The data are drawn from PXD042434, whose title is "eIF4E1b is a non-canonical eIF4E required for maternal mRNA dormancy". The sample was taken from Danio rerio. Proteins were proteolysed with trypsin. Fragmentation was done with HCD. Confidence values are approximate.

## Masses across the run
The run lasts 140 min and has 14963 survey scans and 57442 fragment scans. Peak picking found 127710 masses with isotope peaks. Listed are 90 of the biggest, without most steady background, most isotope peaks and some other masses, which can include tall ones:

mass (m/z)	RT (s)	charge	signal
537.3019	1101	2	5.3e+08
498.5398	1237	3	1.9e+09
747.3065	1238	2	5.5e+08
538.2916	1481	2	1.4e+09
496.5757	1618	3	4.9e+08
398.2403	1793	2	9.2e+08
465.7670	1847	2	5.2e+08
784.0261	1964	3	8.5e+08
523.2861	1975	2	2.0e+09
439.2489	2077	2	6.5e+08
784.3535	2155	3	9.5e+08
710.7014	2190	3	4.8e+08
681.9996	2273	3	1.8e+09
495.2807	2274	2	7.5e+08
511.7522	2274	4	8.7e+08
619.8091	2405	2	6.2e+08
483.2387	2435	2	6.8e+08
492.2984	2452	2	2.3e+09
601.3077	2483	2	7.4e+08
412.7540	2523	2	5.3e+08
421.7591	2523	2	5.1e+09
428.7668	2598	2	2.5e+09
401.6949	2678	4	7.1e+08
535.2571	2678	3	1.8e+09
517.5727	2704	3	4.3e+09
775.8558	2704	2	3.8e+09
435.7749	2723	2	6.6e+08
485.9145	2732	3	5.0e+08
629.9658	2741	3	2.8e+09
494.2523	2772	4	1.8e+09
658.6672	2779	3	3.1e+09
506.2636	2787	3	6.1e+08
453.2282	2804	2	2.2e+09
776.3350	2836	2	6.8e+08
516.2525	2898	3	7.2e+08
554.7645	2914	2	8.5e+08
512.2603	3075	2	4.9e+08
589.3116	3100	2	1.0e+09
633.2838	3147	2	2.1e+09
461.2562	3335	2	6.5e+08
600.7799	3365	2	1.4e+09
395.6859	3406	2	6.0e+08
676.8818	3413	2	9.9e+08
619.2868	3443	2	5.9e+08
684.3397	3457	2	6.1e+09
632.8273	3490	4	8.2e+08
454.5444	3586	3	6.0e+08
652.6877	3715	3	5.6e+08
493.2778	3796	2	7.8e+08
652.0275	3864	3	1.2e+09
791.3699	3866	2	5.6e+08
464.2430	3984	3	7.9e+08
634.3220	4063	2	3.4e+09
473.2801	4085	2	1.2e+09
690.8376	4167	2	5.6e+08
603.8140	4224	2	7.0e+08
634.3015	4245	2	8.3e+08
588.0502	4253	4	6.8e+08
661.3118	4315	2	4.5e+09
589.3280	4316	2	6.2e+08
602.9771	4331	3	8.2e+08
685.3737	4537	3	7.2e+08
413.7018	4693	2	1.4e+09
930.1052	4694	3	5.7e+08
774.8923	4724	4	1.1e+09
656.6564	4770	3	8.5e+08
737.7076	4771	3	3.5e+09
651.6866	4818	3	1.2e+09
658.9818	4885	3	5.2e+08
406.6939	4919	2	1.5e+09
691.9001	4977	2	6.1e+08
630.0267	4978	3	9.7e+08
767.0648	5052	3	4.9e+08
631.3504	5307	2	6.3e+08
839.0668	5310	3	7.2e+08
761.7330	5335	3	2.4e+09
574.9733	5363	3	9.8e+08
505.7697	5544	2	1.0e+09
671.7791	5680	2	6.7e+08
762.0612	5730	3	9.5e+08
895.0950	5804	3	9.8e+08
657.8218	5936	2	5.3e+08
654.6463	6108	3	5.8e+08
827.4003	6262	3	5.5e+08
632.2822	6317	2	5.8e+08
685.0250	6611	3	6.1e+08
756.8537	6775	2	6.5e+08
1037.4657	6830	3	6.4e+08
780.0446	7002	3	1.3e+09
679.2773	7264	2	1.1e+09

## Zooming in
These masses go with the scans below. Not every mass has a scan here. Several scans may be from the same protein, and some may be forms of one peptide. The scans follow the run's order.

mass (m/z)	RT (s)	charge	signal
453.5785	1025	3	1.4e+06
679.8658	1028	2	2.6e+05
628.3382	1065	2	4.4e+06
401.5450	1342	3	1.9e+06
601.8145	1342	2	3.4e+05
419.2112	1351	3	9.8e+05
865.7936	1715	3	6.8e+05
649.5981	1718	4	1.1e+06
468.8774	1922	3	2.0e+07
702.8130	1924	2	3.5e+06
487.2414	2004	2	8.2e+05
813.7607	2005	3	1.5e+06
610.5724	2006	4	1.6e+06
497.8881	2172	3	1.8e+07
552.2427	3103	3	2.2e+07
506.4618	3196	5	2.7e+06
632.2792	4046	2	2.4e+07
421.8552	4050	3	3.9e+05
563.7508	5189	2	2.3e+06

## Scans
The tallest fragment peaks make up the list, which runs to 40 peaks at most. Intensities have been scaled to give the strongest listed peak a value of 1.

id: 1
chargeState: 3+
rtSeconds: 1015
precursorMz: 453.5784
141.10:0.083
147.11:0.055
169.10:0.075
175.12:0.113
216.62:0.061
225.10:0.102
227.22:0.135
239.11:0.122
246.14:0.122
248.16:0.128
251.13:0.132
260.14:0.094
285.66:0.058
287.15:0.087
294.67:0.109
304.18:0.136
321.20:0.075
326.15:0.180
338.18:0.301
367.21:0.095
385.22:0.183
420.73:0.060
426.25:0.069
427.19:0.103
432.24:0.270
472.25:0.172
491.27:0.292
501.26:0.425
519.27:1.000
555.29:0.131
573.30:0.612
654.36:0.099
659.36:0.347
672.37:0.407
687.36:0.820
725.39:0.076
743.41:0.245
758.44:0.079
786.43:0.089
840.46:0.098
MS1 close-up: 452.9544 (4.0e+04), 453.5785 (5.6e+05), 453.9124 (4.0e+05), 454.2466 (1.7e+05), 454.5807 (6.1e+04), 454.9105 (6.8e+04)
What it could be:
1) RFQSPAVTSHTK: 99%
Interpreted peaks: int(PA-CO) at 141.10, y1 at 147.11, int(PA) at 169.10, b3++ at 216.62, int(SH) at 225.10, int(HT) at 239.11, y2 at 248.16, b4-H2O++ at 251.13, b4++ at 260.14, y5++ at 287.15, b2 at 304.18, int(TSH) at 326.15, y3-H2O at 367.21, y3 at 385.22, y8++ at 420.73, int(TSHT) at 427.19, b3 at 432.24, y4 at 472.25, a4 at 491.27, b4-H2O at 501.26, b4 at 519.27, y5-H2O at 555.29, y5 at 573.30, y6-H2O at 654.36, a6 at 659.36, y6 at 672.37, b6 at 687.36, y7-H2O at 725.39, y7 at 743.41, a7 at 758.44, b7 at 786.43, y8 at 840.46

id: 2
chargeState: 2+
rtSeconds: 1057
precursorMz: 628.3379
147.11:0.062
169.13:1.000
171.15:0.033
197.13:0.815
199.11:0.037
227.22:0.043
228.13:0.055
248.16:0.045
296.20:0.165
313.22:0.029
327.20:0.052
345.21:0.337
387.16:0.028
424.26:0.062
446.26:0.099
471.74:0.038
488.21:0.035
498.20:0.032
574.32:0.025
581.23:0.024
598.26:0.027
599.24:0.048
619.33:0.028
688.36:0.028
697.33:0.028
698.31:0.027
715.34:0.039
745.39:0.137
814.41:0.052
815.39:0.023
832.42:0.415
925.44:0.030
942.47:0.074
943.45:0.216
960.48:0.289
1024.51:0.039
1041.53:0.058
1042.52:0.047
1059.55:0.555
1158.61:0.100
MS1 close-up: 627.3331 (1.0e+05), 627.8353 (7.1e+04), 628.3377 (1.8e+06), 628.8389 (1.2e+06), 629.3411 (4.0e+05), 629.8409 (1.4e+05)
What it could be:
1) PVVQSGNQTPTK: 99%
Interpreted peaks: y1 at 147.11, a2 at 169.13, b2 at 197.13, int(TP) at 199.11, int(VQ) at 228.13, y2 at 248.16, b3 at 296.20, y3-H2O at 327.20, y3 at 345.21, int(QSGN) at 387.16, b4 at 424.26, y4 at 446.26, y9-H2O++ at 471.74, y5 at 574.32, prec-H2O++ at 619.33, y6 at 688.36, y7 at 745.39, y8-H2O at 814.41, y8-NH3 at 815.39, y8 at 832.42, y9-H2O at 942.47, y9-NH3 at 943.45, y9 at 960.48, y10-H2O at 1041.53, y10-NH3 at 1042.52, y10 at 1059.55, y11 at 1158.61

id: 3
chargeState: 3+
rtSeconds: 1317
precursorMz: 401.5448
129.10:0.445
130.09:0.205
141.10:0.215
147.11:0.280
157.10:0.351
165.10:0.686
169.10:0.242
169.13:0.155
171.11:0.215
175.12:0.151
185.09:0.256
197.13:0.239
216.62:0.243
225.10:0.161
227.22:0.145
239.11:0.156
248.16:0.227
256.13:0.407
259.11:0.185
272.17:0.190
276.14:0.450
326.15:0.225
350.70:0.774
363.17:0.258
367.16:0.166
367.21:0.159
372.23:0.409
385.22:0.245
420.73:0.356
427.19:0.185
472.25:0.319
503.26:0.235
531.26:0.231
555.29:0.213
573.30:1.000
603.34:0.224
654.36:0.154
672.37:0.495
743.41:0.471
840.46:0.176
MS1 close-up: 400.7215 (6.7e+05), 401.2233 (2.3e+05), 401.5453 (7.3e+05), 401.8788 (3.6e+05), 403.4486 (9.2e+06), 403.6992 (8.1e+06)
Compared with scan 1, the neutral mass is about 156.10 Da lighter. Shared peaks include scan 1's y2, y3, y4, y5, y6, y7, y8 and y8++. Moved by the same mass: that scan's b3 to 276.14 (b2 here), b4 to 363.17 (b3 here), b6 to 531.26 (b5 here).
What it could be:
1) FQSPAVTSHTK: 99%
Interpreted peaks: y1-H2O at 129.10, y1-NH3 at 130.09, int(PA-CO) at 141.10, y1 at 147.11, int(SP-CO) at 157.10, int(PA) at 169.10, int(AV) at 171.11, int(SP) at 185.09, int(SH) at 225.10, int(HT) at 239.11, y2 at 248.16, int(SPA) at 256.13, b2-NH3 at 259.11, b2 at 276.14, int(TSH) at 326.15, b3 at 363.17, y3-H2O at 367.21, y3 at 385.22, y8++ at 420.73, int(TSHT) at 427.19, y4 at 472.25, a5 at 503.26, b5 at 531.26, y5-H2O at 555.29, y5 at 573.30, y6-H2O at 654.36, y6 at 672.37, y7 at 743.41, y8 at 840.46

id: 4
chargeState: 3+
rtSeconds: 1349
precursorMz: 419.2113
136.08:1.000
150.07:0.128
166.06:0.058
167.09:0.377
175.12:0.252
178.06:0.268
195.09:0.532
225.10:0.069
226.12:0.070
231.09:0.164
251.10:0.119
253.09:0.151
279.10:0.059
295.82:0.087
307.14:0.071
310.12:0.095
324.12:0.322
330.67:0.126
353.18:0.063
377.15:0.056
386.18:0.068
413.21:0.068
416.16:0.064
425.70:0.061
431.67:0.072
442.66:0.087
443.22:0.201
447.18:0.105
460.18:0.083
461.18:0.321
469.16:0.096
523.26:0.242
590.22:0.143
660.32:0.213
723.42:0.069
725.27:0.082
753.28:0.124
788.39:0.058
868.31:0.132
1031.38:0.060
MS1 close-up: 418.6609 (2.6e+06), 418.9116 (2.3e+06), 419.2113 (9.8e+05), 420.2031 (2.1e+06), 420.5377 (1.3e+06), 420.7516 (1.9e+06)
What it could be:
1) QELPQHGYQR: 99%
Interpreted peaks: imm Y at 136.08, y1 at 175.12, y7+++ at 295.82, y5++ at 330.67, b3-H2O at 353.18, y6-NH3++ at 386.18, prec-H2O+++ at 413.21, y7++ at 443.22, y4 at 523.26, y5 at 660.32, y6 at 788.39

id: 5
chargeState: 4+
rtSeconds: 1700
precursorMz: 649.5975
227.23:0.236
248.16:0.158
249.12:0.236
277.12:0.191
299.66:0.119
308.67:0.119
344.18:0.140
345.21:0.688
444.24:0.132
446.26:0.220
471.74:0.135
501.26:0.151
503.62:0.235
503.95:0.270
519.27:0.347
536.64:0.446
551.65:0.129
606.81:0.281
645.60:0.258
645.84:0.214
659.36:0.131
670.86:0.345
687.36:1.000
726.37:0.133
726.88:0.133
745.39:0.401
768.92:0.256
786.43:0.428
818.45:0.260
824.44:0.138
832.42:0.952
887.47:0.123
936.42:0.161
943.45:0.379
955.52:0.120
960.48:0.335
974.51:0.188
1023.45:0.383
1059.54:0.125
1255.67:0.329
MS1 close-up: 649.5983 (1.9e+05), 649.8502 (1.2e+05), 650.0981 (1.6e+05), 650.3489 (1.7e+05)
Compared with scan 1, this peptide measures about 1236.65 Da heavier. Recurring here: that scan's b4, b6, b7 and y2.
What it could be:
1) RFQSPAVTSHTKPVVQSGNQTPTK: 99%
Interpreted peaks: y2 at 248.16, b5-H2O++ at 299.66, b5++ at 308.67, b6++ at 344.18, y3 at 345.21, b8++ at 444.24, y4 at 446.26, y9-H2O++ at 471.74, b4-H2O at 501.26, b4 at 519.27, b11++ at 606.81, a6 at 659.36, b12++ at 670.86, b6 at 687.36, y7 at 745.39, b14++ at 768.92, b7 at 786.43, b15++ at 818.45, y8 at 832.42, b8 at 887.47, y9-NH3 at 943.45, y9 at 960.48, b9 at 974.51, y10 at 1059.54, y12 at 1255.67

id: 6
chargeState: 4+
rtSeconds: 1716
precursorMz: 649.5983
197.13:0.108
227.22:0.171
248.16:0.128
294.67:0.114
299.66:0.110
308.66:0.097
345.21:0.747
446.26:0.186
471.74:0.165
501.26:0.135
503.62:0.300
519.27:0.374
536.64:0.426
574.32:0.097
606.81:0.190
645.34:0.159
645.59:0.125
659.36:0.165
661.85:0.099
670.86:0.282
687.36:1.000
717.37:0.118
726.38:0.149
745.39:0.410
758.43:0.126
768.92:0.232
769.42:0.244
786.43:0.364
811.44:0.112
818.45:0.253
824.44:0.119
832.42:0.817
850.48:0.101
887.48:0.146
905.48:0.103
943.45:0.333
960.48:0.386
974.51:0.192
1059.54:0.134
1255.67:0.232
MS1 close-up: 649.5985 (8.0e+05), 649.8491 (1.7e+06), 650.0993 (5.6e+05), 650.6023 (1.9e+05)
The same precursor as scan 5 and at about the same time. The peaks in common include scan 5's y2, y3, y4, y7, y8, y9, y10 and y12.
What it could be:
1) RFQSPAVTSHTKPVVQSGNQTPTK: 99%
Interpreted peaks: int(PV) at 197.13, y2 at 248.16, b5-H2O++ at 299.66, b5++ at 308.66, y3 at 345.21, y4 at 446.26, y9-H2O++ at 471.74, b4-H2O at 501.26, b4 at 519.27, y5 at 574.32, b11++ at 606.81, prec-NH3++++ at 645.34, prec-NH3++++ 13C at 645.59, a6 at 659.36, b12-H2O++ at 661.85, b12++ at 670.86, b6 at 687.36, b20+++ at 717.37, y7 at 745.39, a7 at 758.43, b14++ at 768.92, b14++ 13C at 769.42, b7 at 786.43, y15++ at 811.44, b15++ at 818.45, y8 at 832.42, b8 at 887.48, y17++ at 905.48, y9-NH3 at 943.45, y9 at 960.48, b9 at 974.51, y10 at 1059.54, y12 at 1255.67

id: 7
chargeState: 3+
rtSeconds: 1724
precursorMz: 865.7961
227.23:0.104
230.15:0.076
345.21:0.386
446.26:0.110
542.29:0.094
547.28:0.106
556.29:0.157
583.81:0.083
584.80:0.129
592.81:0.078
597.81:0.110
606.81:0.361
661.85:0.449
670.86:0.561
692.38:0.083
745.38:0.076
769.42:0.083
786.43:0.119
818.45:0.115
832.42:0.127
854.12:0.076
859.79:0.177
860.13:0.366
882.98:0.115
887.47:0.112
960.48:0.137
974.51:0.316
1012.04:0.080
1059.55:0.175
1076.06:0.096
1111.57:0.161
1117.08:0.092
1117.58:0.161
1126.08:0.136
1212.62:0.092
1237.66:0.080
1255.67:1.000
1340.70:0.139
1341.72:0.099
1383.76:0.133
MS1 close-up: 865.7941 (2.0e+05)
The same neutral mass as scan 6, in a different charge state and at about the same time. Shared peaks include that scan's b15++, y3, y4, y7, y8, y9, y10 and y12.
What it could be:
1) RFQSPAVTSHTKPVVQSGNQTPTK: 99%
Interpreted peaks: y2-H2O at 230.15, y3 at 345.21, y4 at 446.26, b10-H2O++ at 547.28, b10++ at 556.29, b11-H2O++ at 597.81, b11++ at 606.81, b12-H2O++ at 661.85, b12++ at 670.86, y13++ at 692.38, y7 at 745.38, b7 at 786.43, b15++ at 818.45, y8 at 832.42, prec-H2O+++ at 859.79, prec-NH3+++ at 860.13, b8 at 887.47, y9 at 960.48, b9 at 974.51, y10 at 1059.55, b10 at 1111.57, b21-H2O++ at 1117.08, b21-NH3++ at 1117.58, b21++ at 1126.08, b11 at 1212.62, y12-H2O at 1237.66, y12 at 1255.67, b12 at 1340.70, y13 at 1383.76

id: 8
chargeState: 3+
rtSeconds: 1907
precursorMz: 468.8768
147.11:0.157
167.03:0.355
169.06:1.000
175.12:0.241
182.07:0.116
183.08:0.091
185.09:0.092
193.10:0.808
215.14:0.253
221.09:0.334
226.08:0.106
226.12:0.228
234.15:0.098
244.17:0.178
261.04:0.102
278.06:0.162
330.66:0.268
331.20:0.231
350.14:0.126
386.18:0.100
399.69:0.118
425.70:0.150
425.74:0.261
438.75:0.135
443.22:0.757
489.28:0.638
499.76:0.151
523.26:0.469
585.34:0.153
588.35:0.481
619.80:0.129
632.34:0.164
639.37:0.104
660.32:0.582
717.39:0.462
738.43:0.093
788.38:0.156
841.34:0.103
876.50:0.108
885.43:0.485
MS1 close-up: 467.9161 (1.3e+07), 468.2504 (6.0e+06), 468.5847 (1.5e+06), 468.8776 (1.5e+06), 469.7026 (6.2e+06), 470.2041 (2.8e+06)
Relative to scan 4, the neutral mass is about 149.00 Da heavier. Shared peaks include that scan's y1, y4, y5, y5++, y6 and y7++.
What it could be:
1) C[+45.9877]QELPQHGYQR: 90%
Interpreted peaks: y1 at 175.12, b2-NH3 at 261.04, b2 at 278.06, y5++ at 330.66, y6-NH3++ at 386.18, y7++ at 443.22, y8++ at 499.76, y4 at 523.26, y10-NH3++ at 619.80, y5 at 660.32, y6 at 788.38, y7 at 885.43

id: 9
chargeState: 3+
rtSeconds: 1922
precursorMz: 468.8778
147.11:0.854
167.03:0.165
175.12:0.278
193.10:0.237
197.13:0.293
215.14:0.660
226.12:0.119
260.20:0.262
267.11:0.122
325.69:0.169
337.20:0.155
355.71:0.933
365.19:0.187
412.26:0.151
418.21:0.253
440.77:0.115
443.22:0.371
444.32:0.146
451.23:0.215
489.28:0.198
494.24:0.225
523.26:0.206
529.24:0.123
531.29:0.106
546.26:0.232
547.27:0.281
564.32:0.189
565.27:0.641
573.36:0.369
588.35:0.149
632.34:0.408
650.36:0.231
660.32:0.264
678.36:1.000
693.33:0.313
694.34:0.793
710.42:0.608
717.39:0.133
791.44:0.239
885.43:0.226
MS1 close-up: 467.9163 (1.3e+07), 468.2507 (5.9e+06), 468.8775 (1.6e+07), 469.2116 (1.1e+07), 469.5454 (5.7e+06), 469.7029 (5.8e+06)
The same precursor as scan 8 and at about the same time. The peaks in common include scan 8's y1, y4, y5, y7 and y7++.
What it could be:
1) C[+45.9877]QELPQHGYQR: 65%
2) other: 35%
Interpreted peaks: y1 at 175.12, y7++ at 443.22, y4 at 523.26, y5 at 660.32, y7 at 885.43

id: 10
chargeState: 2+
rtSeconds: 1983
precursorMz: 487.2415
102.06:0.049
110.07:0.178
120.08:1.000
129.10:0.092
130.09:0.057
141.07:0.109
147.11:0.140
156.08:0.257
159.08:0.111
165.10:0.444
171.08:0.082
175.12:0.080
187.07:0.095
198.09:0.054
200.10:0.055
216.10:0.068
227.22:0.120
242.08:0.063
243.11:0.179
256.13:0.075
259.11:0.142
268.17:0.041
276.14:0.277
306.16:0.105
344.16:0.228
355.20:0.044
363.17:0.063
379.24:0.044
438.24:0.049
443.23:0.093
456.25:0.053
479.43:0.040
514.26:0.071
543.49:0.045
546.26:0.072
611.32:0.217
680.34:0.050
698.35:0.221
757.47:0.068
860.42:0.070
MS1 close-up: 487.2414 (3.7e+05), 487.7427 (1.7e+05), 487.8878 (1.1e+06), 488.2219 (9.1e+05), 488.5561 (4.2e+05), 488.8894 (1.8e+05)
Against scan 3, this peptide measures about 229.14 Da lighter. Recurring here: scan 3's b2 and b3. Moved by the same mass: that scan's y3 to 156.08 (y1 here), y4 to 243.11 (y2 here), y5 to 344.16 (y3 here), y6 to 443.23 (y4 here), y7 to 514.26 (y5 here).
What it could be:
1) FQSPAVTSH: 99%
Interpreted peaks: imm H at 110.07, imm F at 120.08, y1 at 156.08, int(QS-H2O) at 198.09, int(QS) at 216.10, y2 at 243.11, int(SPA) at 256.13, b2-NH3 at 259.11, int(PAV) at 268.17, b2 at 276.14, y6++ at 306.16, y3 at 344.16, int(SPAV) at 355.20, b3 at 363.17, y4 at 443.23, int(PAVTS) at 456.25, y5 at 514.26, y6 at 611.32, y7-H2O at 680.34, y7 at 698.35

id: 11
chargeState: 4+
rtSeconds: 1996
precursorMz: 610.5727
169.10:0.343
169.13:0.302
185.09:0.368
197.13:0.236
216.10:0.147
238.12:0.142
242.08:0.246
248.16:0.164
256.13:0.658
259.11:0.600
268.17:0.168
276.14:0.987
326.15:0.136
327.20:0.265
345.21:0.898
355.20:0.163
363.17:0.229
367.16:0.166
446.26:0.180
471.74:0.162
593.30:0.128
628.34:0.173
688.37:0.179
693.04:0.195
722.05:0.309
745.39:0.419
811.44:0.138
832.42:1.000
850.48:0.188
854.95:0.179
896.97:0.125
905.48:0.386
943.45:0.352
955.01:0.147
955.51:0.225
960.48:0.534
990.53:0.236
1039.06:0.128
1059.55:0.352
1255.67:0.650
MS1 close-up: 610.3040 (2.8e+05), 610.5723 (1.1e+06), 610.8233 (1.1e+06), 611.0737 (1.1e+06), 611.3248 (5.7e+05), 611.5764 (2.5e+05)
Compared with scan 5, this peptide measures about 156.10 Da lighter. Shared peaks include scan 5's y2, y3, y4, y7, y8, y9, y10 and y12. Moved by the same mass: that scan's b4 to 363.17 (b3 here).
What it could be:
1) FQSPAVTSHTKPVVQSGNQTPTK: 99%
Interpreted peaks: int(PA) at 169.10, int(PV-CO) at 169.13, int(SP) at 185.09, int(PV) at 197.13, int(QS) at 216.10, int(SPA-H2O) at 238.12, y2 at 248.16, int(SPA) at 256.13, b2-NH3 at 259.11, int(PAV) at 268.17, b2 at 276.14, int(TSH) at 326.15, y3-H2O at 327.20, y3 at 345.21, int(SPAV) at 355.20, b3 at 363.17, y4 at 446.26, y9-H2O++ at 471.74, y12++ at 628.34, y6 at 688.37, y20+++ at 693.04, y21+++ at 722.05, y7 at 745.39, y15++ at 811.44, y8 at 832.42, y16++ at 854.95, y17-NH3++ at 896.97, y17++ at 905.48, y9-NH3 at 943.45, y18++ at 955.01, y18++ 13C at 955.51, y9 at 960.48, y19++ at 990.53, y20++ at 1039.06, y10 at 1059.55, y12 at 1255.67

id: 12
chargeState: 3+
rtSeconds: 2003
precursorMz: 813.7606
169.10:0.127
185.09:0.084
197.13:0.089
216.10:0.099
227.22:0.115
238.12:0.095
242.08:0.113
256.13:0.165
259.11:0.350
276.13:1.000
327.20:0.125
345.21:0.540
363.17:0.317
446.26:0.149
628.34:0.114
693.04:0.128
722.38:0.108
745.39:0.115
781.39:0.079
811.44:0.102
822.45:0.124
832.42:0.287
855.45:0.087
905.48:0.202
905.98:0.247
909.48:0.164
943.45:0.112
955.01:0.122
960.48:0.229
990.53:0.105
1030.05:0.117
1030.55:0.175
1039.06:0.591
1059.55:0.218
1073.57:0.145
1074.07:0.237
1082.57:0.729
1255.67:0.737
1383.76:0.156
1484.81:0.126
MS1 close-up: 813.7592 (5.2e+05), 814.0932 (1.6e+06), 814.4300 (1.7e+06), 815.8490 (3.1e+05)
Same neutral mass as scan 11, at another charge and at about the same time. The peaks in common include scan 11's y12, y12++, y15++, y17++, y18++, y19++, y20++ and y20+++.
What it could be:
1) FQSPAVTSHTKPVVQSGNQTPTK: 99%
Interpreted peaks: int(PA) at 169.10, int(SP) at 185.09, int(PV) at 197.13, int(QS) at 216.10, int(SPA-H2O) at 238.12, int(SPA) at 256.13, b2-NH3 at 259.11, b2 at 276.13, y3-H2O at 327.20, y3 at 345.21, b3 at 363.17, y4 at 446.26, y12++ at 628.34, y20+++ at 693.04, y7 at 745.39, y15++ at 811.44, y8 at 832.42, y17++ at 905.48, y17++ 13C at 905.98, y9-NH3 at 943.45, y18++ at 955.01, y9 at 960.48, y19++ at 990.53, y20-H2O++ at 1030.05, y20-NH3++ at 1030.55, y20++ at 1039.06, y10 at 1059.55, y21-H2O++ at 1073.57, y21-NH3++ at 1074.07, y21++ at 1082.57, y12 at 1255.67, y13 at 1383.76, y14 at 1484.81

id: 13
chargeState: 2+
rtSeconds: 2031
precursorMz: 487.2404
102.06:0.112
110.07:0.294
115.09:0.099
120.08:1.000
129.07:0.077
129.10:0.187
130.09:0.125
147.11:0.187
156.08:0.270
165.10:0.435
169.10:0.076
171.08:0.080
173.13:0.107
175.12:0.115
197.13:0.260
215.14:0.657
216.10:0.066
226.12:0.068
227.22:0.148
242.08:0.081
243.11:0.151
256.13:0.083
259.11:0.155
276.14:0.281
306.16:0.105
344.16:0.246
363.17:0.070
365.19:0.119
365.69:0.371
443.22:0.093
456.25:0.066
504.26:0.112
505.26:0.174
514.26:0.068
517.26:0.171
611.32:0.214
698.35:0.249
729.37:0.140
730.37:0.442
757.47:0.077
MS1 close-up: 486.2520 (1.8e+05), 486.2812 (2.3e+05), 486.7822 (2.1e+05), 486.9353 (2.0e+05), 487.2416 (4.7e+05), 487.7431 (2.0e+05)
The same precursor as scan 10. Recurring here: that scan's y1, y2, y3, y4, y5, y6, y6++ and y7.
What it could be:
1) FQSPAVTSH: 99%
Interpreted peaks: imm H at 110.07, imm F at 120.08, y1 at 156.08, int(PA) at 169.10, int(QS) at 216.10, y2 at 243.11, int(SPA) at 256.13, b2-NH3 at 259.11, b2 at 276.14, y6++ at 306.16, y3 at 344.16, b3 at 363.17, y4 at 443.22, int(PAVTS) at 456.25, y5 at 514.26, y6 at 611.32, y7 at 698.35

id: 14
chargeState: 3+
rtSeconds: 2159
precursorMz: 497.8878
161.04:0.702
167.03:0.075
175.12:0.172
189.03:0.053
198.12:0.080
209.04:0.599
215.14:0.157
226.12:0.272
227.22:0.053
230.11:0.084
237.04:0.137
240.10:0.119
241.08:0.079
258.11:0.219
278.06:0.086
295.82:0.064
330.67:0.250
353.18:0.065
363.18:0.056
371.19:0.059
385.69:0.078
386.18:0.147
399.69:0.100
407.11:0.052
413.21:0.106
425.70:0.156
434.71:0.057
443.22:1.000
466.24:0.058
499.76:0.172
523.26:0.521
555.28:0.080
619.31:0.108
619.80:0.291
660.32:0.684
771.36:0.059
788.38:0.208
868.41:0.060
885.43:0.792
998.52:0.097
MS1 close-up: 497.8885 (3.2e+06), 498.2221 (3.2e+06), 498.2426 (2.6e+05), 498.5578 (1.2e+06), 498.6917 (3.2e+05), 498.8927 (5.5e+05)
Against scan 8, this peptide measures about 87.03 Da heavier. Recurring here: scan 8's y1, y4, y5, y5++, y6, y7, y7++ and y8++.
What it could be:
1) SC[+45.9877]QELPQHGYQR: 90%
Interpreted peaks: y1 at 175.12, int(PQ-CO) at 198.12, a2 at 209.04, int(PQ) at 226.12, int(QE-CO) at 230.11, b2 at 237.04, int(QE-H2O) at 240.10, int(QE) at 258.11, int(C[+45.9877]Q) at 278.06, y5++ at 330.67, int(QEL-H2O) at 353.18, int(PQH) at 363.18, int(QEL) at 371.19, y6-NH3++ at 386.18, int(C[+45.9877]QE) at 407.11, y7-NH3++ at 434.71, y7++ at 443.22, y3 at 466.24, y8++ at 499.76, y4 at 523.26, y9-H2O++ at 555.28, y10-H2O++ at 619.31, y10-NH3++ at 619.80, y5 at 660.32, y6-NH3 at 771.36, y6 at 788.38, y7-NH3 at 868.41, y7 at 885.43, y8 at 998.52

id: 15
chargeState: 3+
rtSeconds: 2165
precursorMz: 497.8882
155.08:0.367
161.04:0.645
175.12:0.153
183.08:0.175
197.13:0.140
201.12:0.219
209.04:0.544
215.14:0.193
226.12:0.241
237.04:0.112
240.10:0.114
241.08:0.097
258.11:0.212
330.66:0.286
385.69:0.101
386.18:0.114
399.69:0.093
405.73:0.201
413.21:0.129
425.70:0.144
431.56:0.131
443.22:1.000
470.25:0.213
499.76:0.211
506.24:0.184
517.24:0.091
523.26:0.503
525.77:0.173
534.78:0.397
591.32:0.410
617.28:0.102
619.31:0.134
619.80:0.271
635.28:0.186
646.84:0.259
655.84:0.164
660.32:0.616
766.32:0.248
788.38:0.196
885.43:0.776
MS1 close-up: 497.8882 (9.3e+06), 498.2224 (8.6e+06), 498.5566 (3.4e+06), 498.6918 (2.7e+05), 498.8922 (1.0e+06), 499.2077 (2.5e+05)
Same precursor as scan 14 and at about the same time. The peaks in common include scan 14's y1, y4, y5, y5++, y6, y7, y7++ and y8++.
What it could be:
1) SC[+45.9877]QELPQHGYQR: 90%
Interpreted peaks: y1 at 175.12, a2 at 209.04, int(PQ) at 226.12, b2 at 237.04, int(QE-H2O) at 240.10, int(QE) at 258.11, y5++ at 330.66, y6-NH3++ at 386.18, y7++ at 443.22, y8++ at 499.76, y4-NH3 at 506.24, y4 at 523.26, y10-H2O++ at 619.31, y10-NH3++ at 619.80, y5 at 660.32, y6 at 788.38, y7 at 885.43

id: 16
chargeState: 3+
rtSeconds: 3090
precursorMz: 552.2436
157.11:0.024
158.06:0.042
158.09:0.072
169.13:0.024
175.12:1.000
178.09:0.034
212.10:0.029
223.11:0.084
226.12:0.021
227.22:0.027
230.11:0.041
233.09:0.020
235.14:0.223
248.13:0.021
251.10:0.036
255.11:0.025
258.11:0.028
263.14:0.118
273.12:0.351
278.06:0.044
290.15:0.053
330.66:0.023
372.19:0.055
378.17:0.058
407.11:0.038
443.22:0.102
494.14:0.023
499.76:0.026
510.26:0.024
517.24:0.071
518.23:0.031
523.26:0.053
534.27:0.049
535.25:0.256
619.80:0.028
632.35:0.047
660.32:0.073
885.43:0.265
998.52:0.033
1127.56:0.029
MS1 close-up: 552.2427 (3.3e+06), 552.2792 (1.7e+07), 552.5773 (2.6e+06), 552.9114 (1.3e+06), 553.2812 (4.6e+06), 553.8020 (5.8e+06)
Compared with scan 15, this peptide measures about 163.07 Da heavier. Shared peaks include scan 15's y1, y4, y5, y5++, y7, y7++ and y8++.
What it could be:
1) YSC[+45.9877]QELPQHGYQR: 90%
Interpreted peaks: y1-H2O at 157.11, y1-NH3 at 158.09, y1 at 175.12, a2 at 223.11, int(PQ) at 226.12, int(QE-CO) at 230.11, b2-H2O at 233.09, b2 at 251.10, int(QE) at 258.11, int(C[+45.9877]Q) at 278.06, y5++ at 330.66, int(C[+45.9877]QE) at 407.11, y7++ at 443.22, int(SC[+45.9877]QE) at 494.14, y8++ at 499.76, y4 at 523.26, y10-NH3++ at 619.80, y5 at 660.32, y7 at 885.43, y8 at 998.52, y9 at 1127.56

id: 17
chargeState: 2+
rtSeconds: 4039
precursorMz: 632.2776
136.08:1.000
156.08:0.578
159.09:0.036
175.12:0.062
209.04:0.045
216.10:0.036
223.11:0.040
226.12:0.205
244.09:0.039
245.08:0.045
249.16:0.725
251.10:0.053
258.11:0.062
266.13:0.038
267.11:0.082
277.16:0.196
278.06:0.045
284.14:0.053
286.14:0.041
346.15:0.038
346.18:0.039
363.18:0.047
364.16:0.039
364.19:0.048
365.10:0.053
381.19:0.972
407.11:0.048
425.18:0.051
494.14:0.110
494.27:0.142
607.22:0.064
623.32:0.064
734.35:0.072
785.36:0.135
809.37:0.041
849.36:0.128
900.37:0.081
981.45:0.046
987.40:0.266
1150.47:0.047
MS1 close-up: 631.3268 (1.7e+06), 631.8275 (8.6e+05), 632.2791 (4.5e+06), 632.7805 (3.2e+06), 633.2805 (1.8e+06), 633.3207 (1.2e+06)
What it could be:
1) LYSC[+45.9877]QELPQH: 90%
Interpreted peaks: imm Y at 136.08, y1 at 156.08, int(YS-CO) at 223.11, int(PQ) at 226.12, a2 at 249.16, int(YS) at 251.10, int(QE) at 258.11, y2-H2O at 266.13, y2-NH3 at 267.11, b2 at 277.16, int(C[+45.9877]Q) at 278.06, y2 at 284.14, b3-H2O at 346.18, y3-H2O at 363.18, y3-NH3 at 364.16, b3 at 364.19, int(SC[+45.9877]Q) at 365.10, y3 at 381.19, int(C[+45.9877]QE) at 407.11, int(SC[+45.9877]QE) at 494.14, y4 at 494.27, y5 at 623.32, y6-NH3 at 734.35, y7 at 900.37, y8 at 987.40, y9 at 1150.47

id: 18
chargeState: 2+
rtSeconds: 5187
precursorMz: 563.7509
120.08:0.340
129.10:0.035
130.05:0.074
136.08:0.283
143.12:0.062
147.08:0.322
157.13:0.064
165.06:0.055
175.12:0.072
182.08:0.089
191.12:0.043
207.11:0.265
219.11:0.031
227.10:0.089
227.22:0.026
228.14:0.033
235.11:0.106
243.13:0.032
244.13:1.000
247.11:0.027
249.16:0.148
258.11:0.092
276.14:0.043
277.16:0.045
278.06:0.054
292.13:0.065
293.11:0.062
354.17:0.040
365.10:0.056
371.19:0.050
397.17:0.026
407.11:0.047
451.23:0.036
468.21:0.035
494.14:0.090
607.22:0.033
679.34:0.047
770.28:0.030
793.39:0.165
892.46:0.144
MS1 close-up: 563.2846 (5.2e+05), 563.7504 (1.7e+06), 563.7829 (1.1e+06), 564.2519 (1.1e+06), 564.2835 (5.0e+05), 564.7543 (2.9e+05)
What it could be:
1) LYSC[+45.9877]QELPQ: 65%
2) other: 35%
Interpreted peaks: y1-NH3 at 130.05, imm Y at 136.08, y1 at 147.08, y2-NH3 at 227.10, int(EL) at 243.13, y2 at 244.13, a2 at 249.16, int(QE) at 258.11, b2 at 277.16, int(C[+45.9877]Q) at 278.06, int(SC[+45.9877]Q) at 365.10, int(QEL) at 371.19, int(C[+45.9877]QE) at 407.11, int(SC[+45.9877]QE) at 494.14, b6 at 770.28

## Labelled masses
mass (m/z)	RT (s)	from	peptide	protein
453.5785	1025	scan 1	RFQSPAVTSHTK	wu:fi42e03
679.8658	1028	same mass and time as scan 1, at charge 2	RFQSPAVTSHTK	wu:fi42e03
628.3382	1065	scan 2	PVVQSGNQTPTK	wu:fi42e03
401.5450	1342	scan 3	FQSPAVTSHTK	wu:fi42e03
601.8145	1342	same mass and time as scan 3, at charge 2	FQSPAVTSHTK	wu:fi42e03
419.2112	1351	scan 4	QELPQHGYQR	wu:fi42e03
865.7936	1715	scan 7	RFQSPAVTSHTKPVVQSGNQTPTK	wu:fi42e03
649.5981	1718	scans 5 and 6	RFQSPAVTSHTKPVVQSGNQTPTK	wu:fi42e03
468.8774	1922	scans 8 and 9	C[+45.9877]QELPQHGYQR	wu:fi42e03
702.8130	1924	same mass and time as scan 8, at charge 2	C[+45.9877]QELPQHGYQR	wu:fi42e03
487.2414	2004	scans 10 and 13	FQSPAVTSH	wu:fi42e03
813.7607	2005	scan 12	FQSPAVTSHTKPVVQSGNQTPTK	wu:fi42e03
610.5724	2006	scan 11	FQSPAVTSHTKPVVQSGNQTPTK	wu:fi42e03
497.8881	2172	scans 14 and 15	SC[+45.9877]QELPQHGYQR	wu:fi42e03
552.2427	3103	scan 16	YSC[+45.9877]QELPQHGYQR	wu:fi42e03
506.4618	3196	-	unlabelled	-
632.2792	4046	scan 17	LYSC[+45.9877]QELPQH	wu:fi42e03
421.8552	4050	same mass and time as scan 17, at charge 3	LYSC[+45.9877]QELPQH	wu:fi42e03
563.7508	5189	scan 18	LYSC[+45.9877]QELPQ (uncertain)	wu:fi42e03, if the peptide is right

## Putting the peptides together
- Scans 1, 2, 3, 4, 5, 6, 7, 8, 10, 11, 12, 13, 14, 15, 16 and 17: 11 peptides of Wu:fi42e03 (wu:fi42e03, F1QPC7). These scans cover residues 485-522 of its 708 residues. Scans 9 and 18 may belong here too.